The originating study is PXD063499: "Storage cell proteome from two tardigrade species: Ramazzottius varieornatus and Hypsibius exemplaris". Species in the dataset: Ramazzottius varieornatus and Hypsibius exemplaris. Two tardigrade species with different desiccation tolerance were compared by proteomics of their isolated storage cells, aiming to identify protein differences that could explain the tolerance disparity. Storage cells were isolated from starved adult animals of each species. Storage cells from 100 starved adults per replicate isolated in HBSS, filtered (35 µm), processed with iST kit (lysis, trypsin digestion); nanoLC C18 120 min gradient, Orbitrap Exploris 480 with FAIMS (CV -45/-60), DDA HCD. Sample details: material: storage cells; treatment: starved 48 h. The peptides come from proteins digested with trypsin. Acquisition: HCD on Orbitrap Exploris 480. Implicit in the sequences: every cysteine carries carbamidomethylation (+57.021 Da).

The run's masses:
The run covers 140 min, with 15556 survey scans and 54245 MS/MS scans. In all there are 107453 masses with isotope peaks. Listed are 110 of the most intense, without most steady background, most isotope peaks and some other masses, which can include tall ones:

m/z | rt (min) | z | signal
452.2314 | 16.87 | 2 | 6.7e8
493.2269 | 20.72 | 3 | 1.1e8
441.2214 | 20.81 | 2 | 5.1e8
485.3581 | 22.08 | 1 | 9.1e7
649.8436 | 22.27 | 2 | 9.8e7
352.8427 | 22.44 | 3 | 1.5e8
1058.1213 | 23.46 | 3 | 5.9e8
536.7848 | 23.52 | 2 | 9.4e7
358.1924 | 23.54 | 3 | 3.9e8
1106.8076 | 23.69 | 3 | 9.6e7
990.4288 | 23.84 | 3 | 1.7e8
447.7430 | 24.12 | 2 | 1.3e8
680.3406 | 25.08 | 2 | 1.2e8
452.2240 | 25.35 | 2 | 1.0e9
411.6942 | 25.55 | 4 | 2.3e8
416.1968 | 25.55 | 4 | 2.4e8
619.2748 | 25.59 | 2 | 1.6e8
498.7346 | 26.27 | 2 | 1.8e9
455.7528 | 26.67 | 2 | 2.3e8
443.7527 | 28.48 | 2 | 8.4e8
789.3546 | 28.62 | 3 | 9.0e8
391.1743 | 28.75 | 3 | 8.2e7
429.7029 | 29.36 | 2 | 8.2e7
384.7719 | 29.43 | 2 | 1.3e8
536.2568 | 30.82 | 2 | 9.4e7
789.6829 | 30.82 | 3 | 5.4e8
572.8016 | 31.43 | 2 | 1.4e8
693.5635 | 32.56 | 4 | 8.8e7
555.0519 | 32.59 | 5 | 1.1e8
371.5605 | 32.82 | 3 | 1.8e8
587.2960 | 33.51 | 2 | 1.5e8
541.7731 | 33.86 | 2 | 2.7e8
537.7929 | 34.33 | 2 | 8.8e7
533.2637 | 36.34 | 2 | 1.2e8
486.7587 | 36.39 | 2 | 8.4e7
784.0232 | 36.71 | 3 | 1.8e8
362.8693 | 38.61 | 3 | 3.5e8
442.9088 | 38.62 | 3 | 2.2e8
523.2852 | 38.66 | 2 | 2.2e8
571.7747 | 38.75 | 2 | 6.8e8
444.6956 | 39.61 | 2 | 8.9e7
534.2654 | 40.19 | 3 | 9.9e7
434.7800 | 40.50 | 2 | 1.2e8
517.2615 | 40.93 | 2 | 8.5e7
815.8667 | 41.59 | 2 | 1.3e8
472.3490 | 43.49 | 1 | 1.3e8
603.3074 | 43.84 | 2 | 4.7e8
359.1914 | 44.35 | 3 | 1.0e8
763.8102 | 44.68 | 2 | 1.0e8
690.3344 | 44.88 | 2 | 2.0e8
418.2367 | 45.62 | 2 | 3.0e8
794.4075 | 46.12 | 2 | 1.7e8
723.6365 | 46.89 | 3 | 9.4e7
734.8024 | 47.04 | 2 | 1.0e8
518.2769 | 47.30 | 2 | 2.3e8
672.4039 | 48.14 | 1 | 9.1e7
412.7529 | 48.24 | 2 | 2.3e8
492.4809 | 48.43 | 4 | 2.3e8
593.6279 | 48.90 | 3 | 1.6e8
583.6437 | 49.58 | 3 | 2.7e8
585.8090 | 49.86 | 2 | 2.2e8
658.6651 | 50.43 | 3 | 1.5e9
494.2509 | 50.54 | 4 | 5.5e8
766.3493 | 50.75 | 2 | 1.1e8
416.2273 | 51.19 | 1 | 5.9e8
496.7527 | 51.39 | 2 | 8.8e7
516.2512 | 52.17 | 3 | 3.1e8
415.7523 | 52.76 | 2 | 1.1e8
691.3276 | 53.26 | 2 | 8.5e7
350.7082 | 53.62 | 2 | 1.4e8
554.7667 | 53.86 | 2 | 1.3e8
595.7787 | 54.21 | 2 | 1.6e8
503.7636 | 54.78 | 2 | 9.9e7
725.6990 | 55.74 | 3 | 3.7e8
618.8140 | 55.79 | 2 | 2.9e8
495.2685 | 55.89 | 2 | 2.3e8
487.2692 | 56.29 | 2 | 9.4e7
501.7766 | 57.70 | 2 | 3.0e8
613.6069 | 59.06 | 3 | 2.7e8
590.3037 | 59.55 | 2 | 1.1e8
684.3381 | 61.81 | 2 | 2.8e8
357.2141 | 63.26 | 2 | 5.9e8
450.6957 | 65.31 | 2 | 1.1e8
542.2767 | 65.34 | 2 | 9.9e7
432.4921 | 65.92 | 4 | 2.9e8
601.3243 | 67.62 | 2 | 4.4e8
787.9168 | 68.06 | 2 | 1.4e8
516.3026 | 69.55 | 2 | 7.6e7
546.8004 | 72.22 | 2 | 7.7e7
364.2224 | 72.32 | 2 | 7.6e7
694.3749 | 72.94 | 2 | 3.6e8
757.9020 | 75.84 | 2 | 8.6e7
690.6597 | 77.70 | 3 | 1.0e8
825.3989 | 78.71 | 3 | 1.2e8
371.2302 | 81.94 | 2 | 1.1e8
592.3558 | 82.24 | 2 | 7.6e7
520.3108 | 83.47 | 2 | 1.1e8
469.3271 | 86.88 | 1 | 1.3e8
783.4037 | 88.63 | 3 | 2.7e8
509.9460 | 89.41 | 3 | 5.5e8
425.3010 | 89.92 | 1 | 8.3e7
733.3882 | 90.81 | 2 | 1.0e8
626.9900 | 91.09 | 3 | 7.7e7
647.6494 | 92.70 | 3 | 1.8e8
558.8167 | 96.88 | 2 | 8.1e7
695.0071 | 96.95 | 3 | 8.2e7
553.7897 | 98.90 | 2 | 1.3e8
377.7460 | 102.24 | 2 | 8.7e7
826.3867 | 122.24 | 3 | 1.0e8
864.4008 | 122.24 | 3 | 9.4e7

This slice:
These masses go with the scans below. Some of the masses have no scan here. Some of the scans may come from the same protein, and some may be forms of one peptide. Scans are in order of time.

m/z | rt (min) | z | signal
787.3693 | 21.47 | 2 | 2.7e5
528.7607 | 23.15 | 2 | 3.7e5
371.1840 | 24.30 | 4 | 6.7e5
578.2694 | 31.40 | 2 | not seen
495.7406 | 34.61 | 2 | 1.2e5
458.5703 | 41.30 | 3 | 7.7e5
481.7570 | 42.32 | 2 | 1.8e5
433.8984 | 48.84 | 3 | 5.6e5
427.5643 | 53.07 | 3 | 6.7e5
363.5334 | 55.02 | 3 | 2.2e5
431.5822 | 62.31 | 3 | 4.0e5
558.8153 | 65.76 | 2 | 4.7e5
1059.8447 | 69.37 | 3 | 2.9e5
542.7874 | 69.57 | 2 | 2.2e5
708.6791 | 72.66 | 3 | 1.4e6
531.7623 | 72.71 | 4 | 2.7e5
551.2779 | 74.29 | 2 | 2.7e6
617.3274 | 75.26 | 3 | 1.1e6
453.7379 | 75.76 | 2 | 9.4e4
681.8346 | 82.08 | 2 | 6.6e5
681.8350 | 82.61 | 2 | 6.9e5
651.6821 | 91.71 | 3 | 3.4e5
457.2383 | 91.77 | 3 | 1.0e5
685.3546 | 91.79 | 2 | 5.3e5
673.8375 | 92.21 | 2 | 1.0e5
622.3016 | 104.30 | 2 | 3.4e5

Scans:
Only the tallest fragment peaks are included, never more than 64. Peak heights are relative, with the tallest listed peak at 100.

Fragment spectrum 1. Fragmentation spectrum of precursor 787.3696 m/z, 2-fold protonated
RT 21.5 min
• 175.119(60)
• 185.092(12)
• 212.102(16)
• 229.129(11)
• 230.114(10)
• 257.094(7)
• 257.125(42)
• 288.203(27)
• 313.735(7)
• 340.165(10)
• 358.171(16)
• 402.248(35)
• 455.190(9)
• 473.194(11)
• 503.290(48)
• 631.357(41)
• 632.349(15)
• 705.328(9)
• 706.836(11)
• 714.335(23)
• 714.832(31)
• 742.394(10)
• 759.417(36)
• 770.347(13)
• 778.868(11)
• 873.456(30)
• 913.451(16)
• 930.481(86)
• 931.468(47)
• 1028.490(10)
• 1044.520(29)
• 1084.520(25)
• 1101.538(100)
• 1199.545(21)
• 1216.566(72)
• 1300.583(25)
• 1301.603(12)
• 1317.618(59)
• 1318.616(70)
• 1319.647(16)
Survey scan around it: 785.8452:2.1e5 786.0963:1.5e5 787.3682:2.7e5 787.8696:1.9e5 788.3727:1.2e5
Candidate: GAQTDGNGNQQTNIR - confident
Explained peaks: y10+ (1101.54); y8+ (930.48); y11+ (1216.57); y12+ 13C (1318.62); y1+ (175.12); y12+ (1317.62); y4+ (503.29); b3+ (257.13); y5+ (631.36); y6+ (759.42); y3+ (402.25); y13-NH3++ (714.83); y7+ (873.46); y9+ (1044.52); y2+ (288.20); y10-NH3+ (1084.52); y12-NH3+ (1300.58); y13-H2O++ (714.34); y11-NH3+ (1199.55); internal-QT-H2O (212.10); b4+ (358.17); y8-NH3+ (913.45); b5+ (473.19); p-NH3++ (778.87); a3+ (229.13); b4-H2O+ (340.17); internal-QT (230.11); y6-NH3+ (742.39); b5-H2O+ (455.19)

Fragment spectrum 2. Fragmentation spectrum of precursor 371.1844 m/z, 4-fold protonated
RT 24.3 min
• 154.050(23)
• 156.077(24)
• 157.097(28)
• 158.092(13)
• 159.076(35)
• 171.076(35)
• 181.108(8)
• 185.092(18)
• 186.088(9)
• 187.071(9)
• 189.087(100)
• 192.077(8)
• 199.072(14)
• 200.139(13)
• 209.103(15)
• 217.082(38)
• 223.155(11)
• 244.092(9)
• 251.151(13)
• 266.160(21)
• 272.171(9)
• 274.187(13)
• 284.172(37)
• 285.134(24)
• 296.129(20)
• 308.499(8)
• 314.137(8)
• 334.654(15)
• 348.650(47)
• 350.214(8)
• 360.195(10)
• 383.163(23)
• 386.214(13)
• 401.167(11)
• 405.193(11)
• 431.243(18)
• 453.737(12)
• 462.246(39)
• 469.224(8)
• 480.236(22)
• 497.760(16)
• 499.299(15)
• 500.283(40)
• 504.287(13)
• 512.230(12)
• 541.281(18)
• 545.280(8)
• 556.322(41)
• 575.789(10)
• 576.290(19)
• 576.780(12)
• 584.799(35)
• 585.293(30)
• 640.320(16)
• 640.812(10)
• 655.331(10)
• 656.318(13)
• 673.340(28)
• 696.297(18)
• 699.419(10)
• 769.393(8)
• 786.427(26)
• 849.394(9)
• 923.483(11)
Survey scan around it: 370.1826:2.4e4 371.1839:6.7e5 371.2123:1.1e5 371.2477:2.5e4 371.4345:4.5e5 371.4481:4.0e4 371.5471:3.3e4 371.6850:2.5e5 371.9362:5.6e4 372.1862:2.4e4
Candidate: PSESSAHIQNFHK - confident
Explained peaks: internal-SE-CO (189.09); b7++ (348.65); y7++ (462.25); internal-SE (217.08); y2+ (284.17); y10++ (584.80); internal-SA (159.08); a2+ (157.10); y5+ (673.34); y6+ (786.43); internal-FH (285.13); b4-H2O+ (383.16); y2-H2O+ (266.16); b3-H2O+ (296.13); y10-NH3++ (576.29); y9++ (541.28); b7+ (696.30); b2+ (185.09); y3+ (431.24); y11-H2O++ (640.32); y8++ (497.76); internal-AH (209.10); internal-SE-H2O (199.07); internal-HI (251.15); y5-NH3+ (656.32); y7-NH3++ (453.74); b8++ (405.19); internal-HI-CO (223.16); b4+ (401.17); y7+ (923.48); y11-NH3++ (640.81); y10-H2O++ (575.79); y4+ (545.28); y7+++ (308.50); b9++ (469.22); internal-AH-CO (181.11); y6-NH3+ (769.39); b3+ (314.14)

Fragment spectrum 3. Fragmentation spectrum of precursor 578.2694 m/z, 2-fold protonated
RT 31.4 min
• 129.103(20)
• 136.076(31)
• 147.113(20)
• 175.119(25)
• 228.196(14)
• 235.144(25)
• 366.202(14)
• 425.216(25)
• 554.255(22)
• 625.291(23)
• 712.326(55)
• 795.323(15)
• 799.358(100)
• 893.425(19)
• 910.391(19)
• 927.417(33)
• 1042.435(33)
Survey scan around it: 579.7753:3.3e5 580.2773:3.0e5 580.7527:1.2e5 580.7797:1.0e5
Candidate: LDQSSAEYSR - confident
Explained peaks: y7+ (799.36); y6+ (712.33); y9+ (1042.44); y8+ (927.42); immonium Y (136.08); y3+ (425.22); y1+ (175.12); y5+ (625.29); y4+ (554.26); y8-NH3+ (910.39)

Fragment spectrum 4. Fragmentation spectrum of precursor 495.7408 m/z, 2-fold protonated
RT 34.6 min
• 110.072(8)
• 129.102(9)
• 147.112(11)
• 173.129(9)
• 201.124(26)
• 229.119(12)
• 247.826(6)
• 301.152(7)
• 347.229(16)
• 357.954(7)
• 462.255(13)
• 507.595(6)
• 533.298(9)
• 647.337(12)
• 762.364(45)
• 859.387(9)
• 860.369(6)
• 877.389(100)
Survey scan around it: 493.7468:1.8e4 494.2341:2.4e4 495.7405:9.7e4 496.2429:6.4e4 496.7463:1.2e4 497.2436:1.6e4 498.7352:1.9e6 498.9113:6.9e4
Candidate: IDDNADSLK - confident
Explained peaks: y8+ (877.39); y7+ (762.36); a2+ (201.12); y3+ (347.23); y4+ (462.26); b2+ (229.12); y6+ (647.34); y1+ (147.11); y8-H2O+ (859.39); y5+ (533.30); y1-H2O+ (129.10); y8-NH3+ (860.37)

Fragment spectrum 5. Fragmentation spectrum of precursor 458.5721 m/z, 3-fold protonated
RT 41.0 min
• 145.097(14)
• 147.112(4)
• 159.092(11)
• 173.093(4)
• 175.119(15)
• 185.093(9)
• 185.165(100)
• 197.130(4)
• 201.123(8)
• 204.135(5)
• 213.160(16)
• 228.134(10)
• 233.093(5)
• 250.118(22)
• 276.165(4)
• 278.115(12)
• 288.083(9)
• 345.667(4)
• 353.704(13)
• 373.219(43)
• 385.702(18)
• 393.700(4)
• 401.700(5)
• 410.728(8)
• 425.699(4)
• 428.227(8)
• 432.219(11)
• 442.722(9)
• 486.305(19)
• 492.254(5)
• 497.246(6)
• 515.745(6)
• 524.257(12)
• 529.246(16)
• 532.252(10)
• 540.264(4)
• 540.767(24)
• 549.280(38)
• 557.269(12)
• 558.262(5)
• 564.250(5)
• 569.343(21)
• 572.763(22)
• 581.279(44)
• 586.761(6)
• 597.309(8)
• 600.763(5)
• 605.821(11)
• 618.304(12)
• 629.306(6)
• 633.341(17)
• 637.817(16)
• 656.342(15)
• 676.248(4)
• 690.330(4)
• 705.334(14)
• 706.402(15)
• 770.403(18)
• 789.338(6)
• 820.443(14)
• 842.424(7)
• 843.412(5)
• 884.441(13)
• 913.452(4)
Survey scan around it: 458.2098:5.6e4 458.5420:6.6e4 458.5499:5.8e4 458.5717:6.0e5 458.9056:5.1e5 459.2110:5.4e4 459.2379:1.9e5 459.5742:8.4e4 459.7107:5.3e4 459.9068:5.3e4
Candidate: VINYNHM[+15.9949]IPTR - confident
Explained peaks: a2+ (185.17); y9++ (581.28); y3+ (373.22); y9-CH4SO++ (549.28); b9-H2O++ (540.77); internal-NY-CO (250.12); y9-NH3++ (572.76); y5-CH4SO+ (569.34); y4+ (486.31); y6++ (385.70); y6+ (770.40); y5+ (633.34); b2+ (213.16); y10++ (637.82); y1+ (175.12); y6-CH4SO+ (706.40); y7-CH4SO+ (820.44); y7+ (884.44); y6-CH4SO++ (353.70); y8++ (524.26); internal-NY (278.12); y10-CH4SO++ (605.82); internal-IN (228.13); y7++ (442.72); y7-CH4SO++ (410.73); y10-NH3++ (629.31); y8-NH3++ (515.75); y8-CH4SO++ (492.25); y2+ (276.17)

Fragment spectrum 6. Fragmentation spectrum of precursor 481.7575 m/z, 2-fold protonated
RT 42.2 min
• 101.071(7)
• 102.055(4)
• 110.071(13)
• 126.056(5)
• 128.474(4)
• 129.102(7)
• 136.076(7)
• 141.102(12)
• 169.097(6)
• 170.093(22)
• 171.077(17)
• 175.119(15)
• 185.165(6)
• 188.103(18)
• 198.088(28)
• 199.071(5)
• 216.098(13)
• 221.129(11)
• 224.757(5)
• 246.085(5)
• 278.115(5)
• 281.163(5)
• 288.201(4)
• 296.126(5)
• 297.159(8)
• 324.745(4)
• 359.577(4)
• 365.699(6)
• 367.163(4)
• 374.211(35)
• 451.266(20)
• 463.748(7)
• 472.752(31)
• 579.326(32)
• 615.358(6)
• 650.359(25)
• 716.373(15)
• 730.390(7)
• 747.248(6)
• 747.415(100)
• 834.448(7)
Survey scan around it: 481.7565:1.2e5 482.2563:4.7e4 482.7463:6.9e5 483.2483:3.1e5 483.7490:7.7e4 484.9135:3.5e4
Candidate: QSPAQYIR - confident
Explained peaks: y6+ (747.42); y6++ (374.21); y4+ (579.33); p-H2O++ (472.75); b2-H2O+ (198.09); y5+ (650.36); y3+ (451.27); a2+ (188.10); y1+ (175.12); b2+ (216.10); internal-PA-CO (141.10); internal-PAQ (297.16); a1+ (101.07); immonium Y (136.08); y7+ (834.45); y6-NH3+ (730.39); y6-NH3++ (365.70); internal-PA (169.10); b2-NH3+ (199.07); b3-NH3+ (296.13); b4-NH3+ (367.16); y2+ (288.20)

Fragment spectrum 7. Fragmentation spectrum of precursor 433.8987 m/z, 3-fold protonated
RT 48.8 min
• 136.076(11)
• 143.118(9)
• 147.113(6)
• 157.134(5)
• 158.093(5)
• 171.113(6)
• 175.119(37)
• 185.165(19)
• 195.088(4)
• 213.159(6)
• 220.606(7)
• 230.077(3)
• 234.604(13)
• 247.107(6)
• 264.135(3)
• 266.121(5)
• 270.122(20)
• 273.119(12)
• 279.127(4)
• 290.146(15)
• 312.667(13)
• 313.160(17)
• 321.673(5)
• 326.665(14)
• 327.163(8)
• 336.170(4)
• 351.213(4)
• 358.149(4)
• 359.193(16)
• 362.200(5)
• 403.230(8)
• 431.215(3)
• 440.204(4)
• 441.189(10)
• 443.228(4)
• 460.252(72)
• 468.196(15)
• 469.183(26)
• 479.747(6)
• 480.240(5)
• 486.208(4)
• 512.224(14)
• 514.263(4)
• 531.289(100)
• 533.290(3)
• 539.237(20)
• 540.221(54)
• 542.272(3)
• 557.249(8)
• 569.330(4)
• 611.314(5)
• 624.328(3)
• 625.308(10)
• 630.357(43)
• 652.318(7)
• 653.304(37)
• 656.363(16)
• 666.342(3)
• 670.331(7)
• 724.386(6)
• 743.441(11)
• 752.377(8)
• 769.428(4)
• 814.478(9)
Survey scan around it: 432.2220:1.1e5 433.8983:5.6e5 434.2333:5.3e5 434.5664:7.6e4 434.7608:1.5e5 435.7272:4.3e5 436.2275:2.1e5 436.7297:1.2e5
Candidate: QYGHALVAGIDR - confident
Explained peaks: y5+ (531.29); y4+ (460.25); b5-NH3+ (540.22); y6+ (630.36); b6-NH3+ (653.30); y1+ (175.12); b4-NH3+ (469.18); b5-H2O+ (539.24); b5-H2O++ (270.12); internal-LV-CO (185.17); y2+ (290.15); b4-H2O+ (468.20); b6-H2O++ (326.67); b4-H2O++ (234.60); y2-NH3+ (273.12); immonium Y (136.08); y7+ (743.44); internal-VA-CO (143.12); y8+ (814.48); b7-NH3+ (752.38); b5+ (557.25); y3+ (403.23); b6-H2O+ (652.32); b6+ (670.33); internal-LV (213.16); internal-VA (171.11); y1-NH3+ (158.09); internal-GH (195.09); b4+ (486.21); internal-YGH (358.15); y4-NH3+ (443.23); b5++ (279.13); y5-NH3+ (514.26); a2+ (264.14)

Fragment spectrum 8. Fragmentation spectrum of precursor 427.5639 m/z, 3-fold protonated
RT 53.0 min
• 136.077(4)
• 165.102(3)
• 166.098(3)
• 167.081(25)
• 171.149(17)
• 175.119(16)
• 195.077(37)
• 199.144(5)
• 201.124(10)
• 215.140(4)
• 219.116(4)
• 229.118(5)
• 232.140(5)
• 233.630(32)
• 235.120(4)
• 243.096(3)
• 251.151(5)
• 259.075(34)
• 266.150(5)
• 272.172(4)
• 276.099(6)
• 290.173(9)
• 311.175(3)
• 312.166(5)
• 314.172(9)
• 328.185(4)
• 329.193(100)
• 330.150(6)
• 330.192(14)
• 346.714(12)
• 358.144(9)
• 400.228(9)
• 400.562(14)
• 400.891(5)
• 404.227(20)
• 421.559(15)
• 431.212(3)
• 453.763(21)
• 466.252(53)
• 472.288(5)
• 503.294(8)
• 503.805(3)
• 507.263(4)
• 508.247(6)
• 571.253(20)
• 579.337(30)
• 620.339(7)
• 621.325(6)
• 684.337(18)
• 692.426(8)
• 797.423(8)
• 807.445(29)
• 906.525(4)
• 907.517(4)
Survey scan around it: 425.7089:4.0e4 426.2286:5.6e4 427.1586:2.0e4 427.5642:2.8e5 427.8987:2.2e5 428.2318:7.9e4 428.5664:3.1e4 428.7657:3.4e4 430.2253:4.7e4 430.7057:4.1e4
Candidate: QM[+15.9949]VVDIIHPGR - confident
Explained peaks: y3+ (329.19); y4+ (466.25); b2-NH3+ (259.08); y4++ (233.63); y5+ (579.34); y7+ (807.45); y8++ (453.76); b5-H2O+ (571.25); y7++ (404.23); b6-H2O+ (684.34); internal-VV-CO (171.15); y1+ (175.12); p-H2O+++ (421.56); y6++ (346.71); internal-DI-CO (201.12); b3-NH3+ (358.14); y5++ (290.17); internal-VVD (314.17); y6+ (692.43); y9++ (503.29); b7-H2O+ (797.42); b2+ (276.10); y3-NH3+ (312.17); internal-VV (199.14); internal-IH (251.15); y2+ (232.14); internal-DI (229.12); y8+ (906.53); internal-VDI (328.19); internal-HP (235.12); y3++ (165.10)

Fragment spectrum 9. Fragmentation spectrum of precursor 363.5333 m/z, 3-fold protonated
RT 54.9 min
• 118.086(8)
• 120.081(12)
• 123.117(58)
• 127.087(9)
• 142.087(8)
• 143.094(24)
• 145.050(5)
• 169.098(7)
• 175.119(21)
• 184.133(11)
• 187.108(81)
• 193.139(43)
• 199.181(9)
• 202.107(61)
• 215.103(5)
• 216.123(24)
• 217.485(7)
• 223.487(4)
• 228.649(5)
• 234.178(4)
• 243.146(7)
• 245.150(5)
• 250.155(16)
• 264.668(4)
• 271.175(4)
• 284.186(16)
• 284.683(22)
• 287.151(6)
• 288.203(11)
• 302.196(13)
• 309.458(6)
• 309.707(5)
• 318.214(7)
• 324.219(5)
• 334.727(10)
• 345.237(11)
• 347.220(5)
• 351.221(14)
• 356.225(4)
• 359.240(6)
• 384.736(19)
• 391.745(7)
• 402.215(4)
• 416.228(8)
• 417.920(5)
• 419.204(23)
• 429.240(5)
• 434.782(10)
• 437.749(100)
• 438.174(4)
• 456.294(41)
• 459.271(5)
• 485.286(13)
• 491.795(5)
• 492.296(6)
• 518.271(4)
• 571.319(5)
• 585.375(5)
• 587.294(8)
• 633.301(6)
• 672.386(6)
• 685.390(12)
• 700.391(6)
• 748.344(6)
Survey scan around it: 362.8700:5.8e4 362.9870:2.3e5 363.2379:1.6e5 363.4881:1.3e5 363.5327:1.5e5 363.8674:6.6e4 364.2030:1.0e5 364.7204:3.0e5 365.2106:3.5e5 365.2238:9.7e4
Candidate: DVFRDPALR - confident
Explained peaks: y7++ (437.75); a2+ (187.11); y4+ (456.29); internal-FRD (419.20); y1+ (175.12); immonium F (120.08); y2+ (288.20); y6+++ (243.15); b5+ (633.30); y3+ (359.24); b2+ (215.10); y4++ (228.65); y5+ (571.32); y7-NH3++ (429.24); y2-NH3+ (271.18); b4+ (518.27)

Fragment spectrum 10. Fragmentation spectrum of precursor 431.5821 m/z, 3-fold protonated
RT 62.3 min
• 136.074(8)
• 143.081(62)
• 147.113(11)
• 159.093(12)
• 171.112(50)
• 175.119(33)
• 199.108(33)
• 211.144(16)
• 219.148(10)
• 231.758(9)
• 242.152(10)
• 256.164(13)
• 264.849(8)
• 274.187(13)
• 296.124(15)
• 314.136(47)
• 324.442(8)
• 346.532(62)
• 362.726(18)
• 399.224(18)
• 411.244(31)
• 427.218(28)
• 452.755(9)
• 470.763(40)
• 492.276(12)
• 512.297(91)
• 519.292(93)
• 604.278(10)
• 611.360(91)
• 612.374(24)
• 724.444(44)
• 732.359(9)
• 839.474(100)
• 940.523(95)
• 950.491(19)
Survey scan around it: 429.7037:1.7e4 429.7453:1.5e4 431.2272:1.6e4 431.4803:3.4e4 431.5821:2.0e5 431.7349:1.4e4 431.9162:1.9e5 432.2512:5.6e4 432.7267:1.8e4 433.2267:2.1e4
Candidate: AALPTDIVTHVR - confident
Explained peaks: y7+ (839.47); y8+ (940.52); y9++ (519.29); y4+ (512.30); y5+ (611.36); b2+ (143.08); internal-PT-CO (171.11); internal-PTD (314.14); y6+ (724.44); y8++ (470.76); y1+ (175.12); internal-PT (199.11); y3+ (411.24); internal-LPTD (427.22); y6++ (362.73); internal-LP (211.14); internal-PTD-H2O (296.12); y2+ (274.19); b3+ (256.16)

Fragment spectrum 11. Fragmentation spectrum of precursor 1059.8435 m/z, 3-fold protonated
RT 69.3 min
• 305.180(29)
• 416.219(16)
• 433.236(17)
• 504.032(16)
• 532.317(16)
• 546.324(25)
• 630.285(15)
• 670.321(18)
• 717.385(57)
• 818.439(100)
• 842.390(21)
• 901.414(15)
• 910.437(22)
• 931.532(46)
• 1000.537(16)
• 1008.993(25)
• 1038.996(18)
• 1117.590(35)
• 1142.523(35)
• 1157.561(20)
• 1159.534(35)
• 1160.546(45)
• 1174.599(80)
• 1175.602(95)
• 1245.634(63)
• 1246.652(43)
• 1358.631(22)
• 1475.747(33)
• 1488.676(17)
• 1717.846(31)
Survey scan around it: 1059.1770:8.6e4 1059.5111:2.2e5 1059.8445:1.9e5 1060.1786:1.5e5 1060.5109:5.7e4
Candidate: unknown

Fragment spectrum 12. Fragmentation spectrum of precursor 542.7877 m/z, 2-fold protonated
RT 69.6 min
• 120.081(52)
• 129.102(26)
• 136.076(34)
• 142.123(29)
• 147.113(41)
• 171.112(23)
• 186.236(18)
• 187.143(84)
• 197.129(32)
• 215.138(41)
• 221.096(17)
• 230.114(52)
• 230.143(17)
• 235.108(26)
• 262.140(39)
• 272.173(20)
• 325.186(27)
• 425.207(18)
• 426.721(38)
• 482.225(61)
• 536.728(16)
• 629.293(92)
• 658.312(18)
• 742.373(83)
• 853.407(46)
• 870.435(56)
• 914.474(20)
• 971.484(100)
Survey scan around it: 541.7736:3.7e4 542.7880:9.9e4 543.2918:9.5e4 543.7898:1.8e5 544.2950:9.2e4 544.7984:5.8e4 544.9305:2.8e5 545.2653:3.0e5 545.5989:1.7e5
Candidate: ITQLFGYDK - confident
Explained peaks: y8+ (971.48); y5+ (629.29); a2+ (187.14); y6+ (742.37); y4+ (482.23); y7+ (870.44); internal-TQ (230.11); immonium F (120.08); y7-NH3+ (853.41); y1+ (147.11); b2+ (215.14); y2+ (262.14); y7-H2O++ (426.72); immonium Y (136.08); b2-H2O+ (197.13); b3-H2O+ (325.19); y1-H2O+ (129.10); y3+ (425.21)

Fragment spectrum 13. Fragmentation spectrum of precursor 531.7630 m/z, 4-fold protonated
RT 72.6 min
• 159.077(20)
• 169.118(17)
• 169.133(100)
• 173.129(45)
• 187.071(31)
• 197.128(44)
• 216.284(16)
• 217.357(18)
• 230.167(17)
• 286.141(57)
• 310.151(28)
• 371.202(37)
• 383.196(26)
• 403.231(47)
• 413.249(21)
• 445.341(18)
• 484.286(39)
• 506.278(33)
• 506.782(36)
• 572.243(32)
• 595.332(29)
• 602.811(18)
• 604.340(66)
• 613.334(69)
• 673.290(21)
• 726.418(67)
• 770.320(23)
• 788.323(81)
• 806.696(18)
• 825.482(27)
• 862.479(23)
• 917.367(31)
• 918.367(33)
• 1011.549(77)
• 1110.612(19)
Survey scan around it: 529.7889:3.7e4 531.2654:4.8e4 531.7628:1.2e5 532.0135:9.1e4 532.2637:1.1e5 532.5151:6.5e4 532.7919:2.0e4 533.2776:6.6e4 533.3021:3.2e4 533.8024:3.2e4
Candidate: ATHFDTDEPVGEVLELHSK - confident
Explained peaks: internal-PV-CO (169.13); b7+ (788.32); y9+ (1011.55); y5+ (613.33); y6+ (726.42); y11++ (604.34); internal-VGE (286.14); y11+++ (403.23); internal-PV (197.13); y4+ (484.29); y3+ (371.20); y9++ 13C (506.78); b8+ 13C (918.37); y9++ (506.28); b5+ (572.24); internal-GE (187.07); b8+ (917.37); y11-H2O++ (595.33); b3+ (310.15); y7+ (825.48); internal-EPVG (383.20); b7-H2O+ (770.32); y7++ (413.25); b6+ (673.29); internal-GE-CO (159.08); y10+ (1110.61)

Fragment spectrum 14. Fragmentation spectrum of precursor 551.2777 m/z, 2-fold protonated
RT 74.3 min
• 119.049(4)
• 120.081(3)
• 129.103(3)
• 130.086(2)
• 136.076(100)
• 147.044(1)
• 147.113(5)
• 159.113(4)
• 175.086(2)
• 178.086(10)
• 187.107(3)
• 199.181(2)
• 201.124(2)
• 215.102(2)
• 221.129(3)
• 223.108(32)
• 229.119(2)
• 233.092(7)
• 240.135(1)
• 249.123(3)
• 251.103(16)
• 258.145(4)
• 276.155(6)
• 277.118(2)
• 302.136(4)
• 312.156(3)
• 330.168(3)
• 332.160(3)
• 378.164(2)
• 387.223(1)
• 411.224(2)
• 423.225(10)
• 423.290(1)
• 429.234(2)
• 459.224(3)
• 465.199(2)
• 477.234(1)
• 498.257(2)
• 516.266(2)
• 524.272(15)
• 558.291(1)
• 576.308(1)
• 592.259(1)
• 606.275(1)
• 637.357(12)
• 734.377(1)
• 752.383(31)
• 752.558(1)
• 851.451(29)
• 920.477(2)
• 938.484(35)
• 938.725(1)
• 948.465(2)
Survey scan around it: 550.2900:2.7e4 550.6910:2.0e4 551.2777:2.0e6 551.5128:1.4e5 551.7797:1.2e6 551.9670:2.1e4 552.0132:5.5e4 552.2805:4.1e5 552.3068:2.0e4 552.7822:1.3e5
Candidate: YSVDITFEK - confident
Explained peaks: immonium Y (136.08); y8+ (938.48); a2+ (223.11); y6+ (752.38); y7+ (851.45); b2+ (251.10); y4+ (524.27); y5+ (637.36); y3+ (423.23); b2-H2O+ (233.09); y2+ (276.16); y1+ (147.11); y2-H2O+ (258.15); internal-SV-CO (159.11); internal-SVD (302.14); internal-TF (249.12); internal-DIT-H2O (312.16); y1-H2O+ (129.10); internal-SV (187.11); immonium F (120.08); internal-DIT (330.17); internal-TF-CO (221.13); b3-H2O+ (332.16); b4+ (465.20); y8-H2O+ (920.48); y1-NH3+ (130.09); internal-DI-CO (201.12); internal-VDIT (429.23); internal-TFE (378.16); internal-FE (277.12); internal-VD (215.10); internal-DI (229.12); y6-H2O+ (734.38); internal-DITF (477.23)

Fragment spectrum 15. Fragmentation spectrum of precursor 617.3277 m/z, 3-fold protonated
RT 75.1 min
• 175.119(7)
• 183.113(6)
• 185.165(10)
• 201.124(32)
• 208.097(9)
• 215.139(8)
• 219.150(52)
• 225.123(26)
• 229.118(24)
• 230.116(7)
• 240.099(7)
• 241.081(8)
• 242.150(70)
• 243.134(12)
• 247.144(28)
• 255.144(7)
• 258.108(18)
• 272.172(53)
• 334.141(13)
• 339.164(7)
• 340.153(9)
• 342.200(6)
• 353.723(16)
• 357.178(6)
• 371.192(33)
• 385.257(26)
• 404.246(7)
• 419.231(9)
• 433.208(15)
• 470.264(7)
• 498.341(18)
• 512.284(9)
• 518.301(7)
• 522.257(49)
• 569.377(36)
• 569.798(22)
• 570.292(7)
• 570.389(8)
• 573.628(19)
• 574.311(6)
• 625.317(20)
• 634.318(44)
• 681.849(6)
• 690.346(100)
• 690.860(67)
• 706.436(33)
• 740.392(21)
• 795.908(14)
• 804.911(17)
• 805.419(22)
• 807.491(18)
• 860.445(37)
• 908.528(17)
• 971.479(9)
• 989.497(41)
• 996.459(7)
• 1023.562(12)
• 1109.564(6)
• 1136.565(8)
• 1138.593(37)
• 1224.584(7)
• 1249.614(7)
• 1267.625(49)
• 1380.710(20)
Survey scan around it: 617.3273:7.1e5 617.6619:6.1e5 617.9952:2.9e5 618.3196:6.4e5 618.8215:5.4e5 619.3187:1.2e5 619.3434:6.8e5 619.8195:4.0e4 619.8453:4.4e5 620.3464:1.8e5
Candidate: IQEVLEDDTTHALLPR - confident
Explained peaks: b2+ (242.15); y12++ (690.86); y2+ (272.17); y11+ (1267.63); y11++ (634.32); y10+ (1138.59); y15-NH3++ (860.45); y5+ (569.38); b3+ (371.19); y6+ (706.44); internal-EV-CO (201.12); y3+ (385.26); b2-NH3+ (225.12); internal-EV (229.12); y10++ (569.80); y14++ 13C (805.42); y13++ (740.39); y12+ (1380.71); y11-H2O++ (625.32); internal-QE (258.11); y4+ (498.34); y7+ (807.49); y14++ (804.91); y8+ (908.53); y6++ (353.72); y14-H2O++ (795.91); y9+ (1023.56); internal-LE (243.13); y9++ (512.28); internal-LE-CO (215.14); y2-NH3+ (255.14); internal-QE-H2O (240.10); y1+ (175.12); y7++ (404.25); internal-QEV-H2O (339.16); b4+ (470.26); y11-H2O+ (1249.61); internal-EVL (342.20); internal-QEV (357.18); y12-H2O++ (681.85)

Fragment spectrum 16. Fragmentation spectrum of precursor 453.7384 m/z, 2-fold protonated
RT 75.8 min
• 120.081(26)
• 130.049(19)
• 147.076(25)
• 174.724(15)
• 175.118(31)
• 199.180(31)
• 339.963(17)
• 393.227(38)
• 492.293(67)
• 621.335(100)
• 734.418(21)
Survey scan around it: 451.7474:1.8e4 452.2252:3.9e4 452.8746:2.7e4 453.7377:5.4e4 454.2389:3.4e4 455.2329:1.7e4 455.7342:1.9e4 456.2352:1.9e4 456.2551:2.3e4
Candidate: DGLEVFAR - fairly confident
Explained peaks: y5+ (621.34); y4+ (492.29); y3+ (393.23); y1+ (175.12); immonium F (120.08); y6+ (734.42)

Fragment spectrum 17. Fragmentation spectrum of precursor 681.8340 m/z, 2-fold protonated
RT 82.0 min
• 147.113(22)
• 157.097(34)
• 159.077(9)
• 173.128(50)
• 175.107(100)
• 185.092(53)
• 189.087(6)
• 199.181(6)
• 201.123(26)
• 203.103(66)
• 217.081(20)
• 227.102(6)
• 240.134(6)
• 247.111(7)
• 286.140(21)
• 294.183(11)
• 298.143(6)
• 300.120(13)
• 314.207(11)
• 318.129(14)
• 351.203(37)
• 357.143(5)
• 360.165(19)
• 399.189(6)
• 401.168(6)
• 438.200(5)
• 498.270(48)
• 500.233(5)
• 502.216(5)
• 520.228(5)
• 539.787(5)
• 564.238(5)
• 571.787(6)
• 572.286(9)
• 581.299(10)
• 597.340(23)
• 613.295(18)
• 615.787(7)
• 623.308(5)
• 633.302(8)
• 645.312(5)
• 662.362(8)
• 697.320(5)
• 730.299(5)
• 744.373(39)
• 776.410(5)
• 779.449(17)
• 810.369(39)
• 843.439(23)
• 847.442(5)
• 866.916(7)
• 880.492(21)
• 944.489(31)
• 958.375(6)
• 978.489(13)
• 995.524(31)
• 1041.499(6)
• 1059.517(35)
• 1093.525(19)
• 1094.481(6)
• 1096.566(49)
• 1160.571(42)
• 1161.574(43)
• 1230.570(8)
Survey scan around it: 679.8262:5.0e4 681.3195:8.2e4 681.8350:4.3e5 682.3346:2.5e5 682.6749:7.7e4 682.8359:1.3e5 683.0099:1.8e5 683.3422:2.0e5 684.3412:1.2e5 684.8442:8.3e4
Candidate: TTTDTVM[+15.9949]VFGFK - confident
Explained peaks: a2+ (175.11); b2+ (203.10); b2-H2O+ (185.09); internal-TV-CO (173.13); y10-CH4SO+ (1096.57); y4+ (498.27); y10+ 13C (1161.57); y10+ (1160.57); y6+ (744.37); y3+ (351.20); y9+ (1059.52); y9-CH4SO+ (995.52); y8+ (944.49); internal-TV (201.12); y7+ (843.44); y5+ (597.34); y1+ (147.11); b3-H2O+ (286.14); y8-CH4SO+ (880.49); internal-TD (217.08); y7-CH4SO+ (779.45); internal-TTD (318.13); internal-TTD-H2O (300.12); y2+ (294.18); internal-VM[+15.9949] (247.11); y10-H2O++ (571.79); internal-TD-CO (189.09); b4-H2O+ (401.17); y9-H2O+ (1041.50); b5-H2O+ (502.22); b5+ (520.23)

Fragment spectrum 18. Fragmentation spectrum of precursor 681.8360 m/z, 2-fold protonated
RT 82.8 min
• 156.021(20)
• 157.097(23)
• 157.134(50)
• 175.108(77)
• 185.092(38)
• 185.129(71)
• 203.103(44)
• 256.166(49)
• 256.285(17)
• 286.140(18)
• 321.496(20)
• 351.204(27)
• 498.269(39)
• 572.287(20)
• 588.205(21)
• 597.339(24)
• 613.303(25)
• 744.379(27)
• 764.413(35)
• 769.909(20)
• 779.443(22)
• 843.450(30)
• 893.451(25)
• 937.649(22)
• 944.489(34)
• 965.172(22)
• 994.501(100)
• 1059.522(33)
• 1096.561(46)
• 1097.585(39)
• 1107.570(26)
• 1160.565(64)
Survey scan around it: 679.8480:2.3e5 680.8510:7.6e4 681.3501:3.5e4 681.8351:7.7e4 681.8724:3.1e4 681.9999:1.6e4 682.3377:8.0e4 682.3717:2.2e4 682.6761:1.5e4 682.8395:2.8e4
The same precursor as scan 17. Recurring here: that scan's y3+, y4+, y5+, y6+, y7+, y8+, y9+ and y10+.
Candidate: TTTDTVM[+15.9949]VFGFK - confident
Explained peaks: a2+ (175.11); y10+ (1160.57); b2+ (203.10); y4+ (498.27); b2-H2O+ (185.09); y8+ (944.49); y9+ (1059.52); y7+ (843.45); y3+ (351.20); y6+ (744.38); y5+ (597.34); y7-CH4SO+ (779.44); b3-H2O+ (286.14)

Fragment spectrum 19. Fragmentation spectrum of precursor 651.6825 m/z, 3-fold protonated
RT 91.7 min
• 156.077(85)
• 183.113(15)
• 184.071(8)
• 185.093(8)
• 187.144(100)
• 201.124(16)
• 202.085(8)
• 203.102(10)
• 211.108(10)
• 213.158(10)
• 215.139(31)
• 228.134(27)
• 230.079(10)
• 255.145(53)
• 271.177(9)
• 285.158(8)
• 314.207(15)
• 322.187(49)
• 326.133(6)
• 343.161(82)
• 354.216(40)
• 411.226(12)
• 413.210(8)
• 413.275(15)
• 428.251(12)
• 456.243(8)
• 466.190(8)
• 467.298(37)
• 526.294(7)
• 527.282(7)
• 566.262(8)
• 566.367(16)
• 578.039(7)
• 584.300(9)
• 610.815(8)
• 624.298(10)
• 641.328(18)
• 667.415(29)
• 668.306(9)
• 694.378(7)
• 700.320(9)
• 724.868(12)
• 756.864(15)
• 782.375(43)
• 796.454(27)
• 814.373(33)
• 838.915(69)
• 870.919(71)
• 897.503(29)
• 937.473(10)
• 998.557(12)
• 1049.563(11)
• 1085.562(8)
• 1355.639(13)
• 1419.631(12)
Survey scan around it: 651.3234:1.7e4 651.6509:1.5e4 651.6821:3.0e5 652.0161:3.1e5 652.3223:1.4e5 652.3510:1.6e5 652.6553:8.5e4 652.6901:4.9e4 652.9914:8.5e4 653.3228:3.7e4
Candidate: LNDLGAGLNSTTETVIVVH - confident
Explained peaks: y1+ (156.08); b3+ (343.16); y2+ (255.15); y3+ (354.22); y4+ (467.30); y8+ (897.50); y6+ (667.42); y7+ (796.45); b2+ (228.13); b7+ (641.33); internal-TV (201.12); y5+ (566.37); internal-TVIV (413.28); internal-TV-H2O (183.11); internal-TVI (314.21); y9+ (998.56); a4+ (428.25); internal-ND (230.08); internal-VI (213.16); internal-TT (203.10); b7-NH3+ (624.30); b10-H2O+ (937.47); b2-NH3+ (211.11); b6+ (584.30); internal-GLN (285.16); internal-TT-H2O (185.09); b4+ (456.24); b3-NH3+ (326.13)

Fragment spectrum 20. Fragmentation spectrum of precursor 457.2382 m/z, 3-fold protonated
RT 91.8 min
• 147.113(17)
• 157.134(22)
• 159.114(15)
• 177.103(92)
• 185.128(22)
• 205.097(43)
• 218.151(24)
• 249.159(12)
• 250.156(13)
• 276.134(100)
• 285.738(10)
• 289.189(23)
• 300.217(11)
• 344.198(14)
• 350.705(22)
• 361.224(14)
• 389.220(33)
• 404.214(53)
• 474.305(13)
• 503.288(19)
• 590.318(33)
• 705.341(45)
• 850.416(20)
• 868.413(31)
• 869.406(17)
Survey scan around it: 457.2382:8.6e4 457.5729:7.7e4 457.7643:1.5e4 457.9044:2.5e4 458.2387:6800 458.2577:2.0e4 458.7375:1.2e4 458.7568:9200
Candidate: GFALIYDSVDAAK - confident
Explained peaks: b3+ (276.13); a2+ (177.10); y4+ (404.21); y7+ (705.34); b2+ (205.10); b4+ (389.22); y6+ (590.32); y8+ (868.41); y2+ (218.15); y3+ (289.19); internal-AL (185.13); internal-AL-CO (157.13); y5+ (503.29); y1+ (147.11); a4+ (361.22)

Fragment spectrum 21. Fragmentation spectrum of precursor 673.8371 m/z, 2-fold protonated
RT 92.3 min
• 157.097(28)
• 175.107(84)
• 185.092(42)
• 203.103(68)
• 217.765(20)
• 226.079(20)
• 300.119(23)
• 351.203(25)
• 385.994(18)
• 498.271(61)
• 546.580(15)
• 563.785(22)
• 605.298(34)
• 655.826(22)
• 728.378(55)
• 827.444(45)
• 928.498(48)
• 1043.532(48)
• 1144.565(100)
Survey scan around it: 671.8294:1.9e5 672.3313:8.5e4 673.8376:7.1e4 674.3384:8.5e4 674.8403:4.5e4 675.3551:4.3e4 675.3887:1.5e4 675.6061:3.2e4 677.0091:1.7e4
Compared with scan 17, this peptide measures about 15.99 Da lighter. Shared peaks include that scan's b2+, y3+ and y4+. Moved by the same mass: that scan's y6+ to 728.38, y7+ to 827.44, y8+ to 928.50, y9+ to 1043.53, y10+ to 1144.57.
Candidate: TTTDTVMVFGFK - confident
Explained peaks: y10+ (1144.57); a2+ (175.11); b2+ (203.10); y4+ (498.27); y6+ (728.38); y8+ (928.50); y9+ (1043.53); y7+ (827.44); b2-H2O+ (185.09); y3+ (351.20); y10-H2O++ (563.79)

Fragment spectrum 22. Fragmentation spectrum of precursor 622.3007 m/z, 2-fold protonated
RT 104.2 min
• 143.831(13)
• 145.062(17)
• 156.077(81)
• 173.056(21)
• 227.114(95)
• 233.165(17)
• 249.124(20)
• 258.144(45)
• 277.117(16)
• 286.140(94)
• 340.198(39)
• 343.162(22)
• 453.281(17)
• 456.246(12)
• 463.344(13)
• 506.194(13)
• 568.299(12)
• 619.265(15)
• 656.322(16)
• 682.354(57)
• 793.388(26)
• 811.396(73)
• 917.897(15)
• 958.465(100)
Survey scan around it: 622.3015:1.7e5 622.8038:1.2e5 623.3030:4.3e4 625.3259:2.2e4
Candidate: DGLFENDLLAH - confident
Explained peaks: y8+ (958.47); y2+ (227.11); b3+ (286.14); y1+ (156.08); y7+ (811.40); y6+ (682.35); a3+ (258.14); y3+ (340.20); y7-H2O+ (793.39); internal-NDL (343.16); b2+ (173.06); internal-FE-CO (249.12); a2+ (145.06); y4+ (453.28); internal-FE (277.12); internal-NDLL (456.25)

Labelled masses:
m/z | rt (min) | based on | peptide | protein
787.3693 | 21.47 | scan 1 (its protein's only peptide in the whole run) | GAQTDGNGNQQTNIR | Uncharacterized protein (A0A1D1UWW5) (rests on one peptide)
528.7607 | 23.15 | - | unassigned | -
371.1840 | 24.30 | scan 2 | PSESSAHIQNFHK | Ornithine aminotransferase (A0A1D1UU16)
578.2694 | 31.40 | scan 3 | LDQSSAEYSR | CDK5 regulatory subunit-associated protein 3 (A0A1D1VAF7)
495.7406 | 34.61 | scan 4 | IDDNADSLK | UMP-CMP kinase (A0A1D1VMQ8)
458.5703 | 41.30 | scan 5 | VINYNHM[+15.9949]IPTR | 60S ribosomal protein L27 (A0A1D1UTB7)
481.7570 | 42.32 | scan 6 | QSPAQYIR | Amino acid transporter (A0A1D1US42)
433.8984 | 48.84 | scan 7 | QYGHALVAGIDR | 60S ribosomal protein L27 (A0A1D1UTB7)
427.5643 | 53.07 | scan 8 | QM[+15.9949]VVDIIHPGR | 40S ribosomal protein S24 (A0A1D1V9L2)
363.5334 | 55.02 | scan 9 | DVFRDPALR | 60S ribosomal protein L27 (A0A1D1UTB7)
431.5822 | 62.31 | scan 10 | AALPTDIVTHVR | Ornithine aminotransferase (A0A1D1UU16)
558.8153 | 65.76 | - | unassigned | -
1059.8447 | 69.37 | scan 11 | unassigned | -
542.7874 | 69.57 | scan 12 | ITQLFGYDK | Ornithine aminotransferase (A0A1D1UU16)
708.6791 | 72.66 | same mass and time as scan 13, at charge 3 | ATHFDTDEPVGEVLELHSK | Amino acid transporter (A0A1D1US42)
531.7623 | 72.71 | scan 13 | ATHFDTDEPVGEVLELHSK | Amino acid transporter (A0A1D1US42)
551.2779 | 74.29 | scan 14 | YSVDITFEK | 60S ribosomal protein L27 (A0A1D1UTB7)
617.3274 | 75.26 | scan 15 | IQEVLEDDTTHALLPR | Amino acid transporter (A0A1D1US42)
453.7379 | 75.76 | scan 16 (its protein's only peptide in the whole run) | DGLEVFAR | CBS domain-containing protein (A0A1D1W366) (rests on one peptide)
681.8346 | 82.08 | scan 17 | TTTDTVM[+15.9949]VFGFK | 40S ribosomal protein S24 (A0A1D1V9L2)
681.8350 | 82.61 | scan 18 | TTTDTVM[+15.9949]VFGFK | 40S ribosomal protein S24 (A0A1D1V9L2)
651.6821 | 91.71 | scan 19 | LNDLGAGLNSTTETVIVVH | Amino acid transporter (A0A1D1US42)
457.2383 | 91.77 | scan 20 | GFALIYDSVDAAK | 40S ribosomal protein S24 (A0A1D1V9L2)
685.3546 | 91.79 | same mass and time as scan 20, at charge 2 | GFALIYDSVDAAK | 40S ribosomal protein S24 (A0A1D1V9L2)
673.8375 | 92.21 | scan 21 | TTTDTVMVFGFK | 40S ribosomal protein S24 (A0A1D1V9L2)
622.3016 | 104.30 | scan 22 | DGLFENDLLAH | UMP-CMP kinase (A0A1D1VMQ8)

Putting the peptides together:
- Scans 2, 10 and 12: 3 peptides of Ornithine aminotransferase (RvY_04160-1, A0A1D1UU16). These scans cover residues 2-14, 119-127 and 354-365 of its 438 residues.
- Scans 4 and 22: 2 peptides of UMP-CMP kinase (RvY_12717-1, A0A1D1VMQ8). These scans cover residues 153-161 and 211-221 of its 221 residues.
- Scans 5, 7, 9 and 14: 4 peptides of 60S ribosomal protein L27 (RvY_02145-1, A0A1D1UTB7). These scans cover residues 37-48, 74-93 and 99-107 of its 136 residues.
- Scans 6, 13, 15 and 19: 4 peptides of Amino acid transporter (RvY_03517-1, A0A1D1US42). These scans cover residues 8-26, 37-44 and 538-572 of its 572 residues.
- Scans 8, 17, 18, 20 and 21: 3 peptides of 40S ribosomal protein S24 (RvY_08150-1, A0A1D1V9L2). These scans cover residues 24-34, 52-63 and 73-85 of its 134 residues.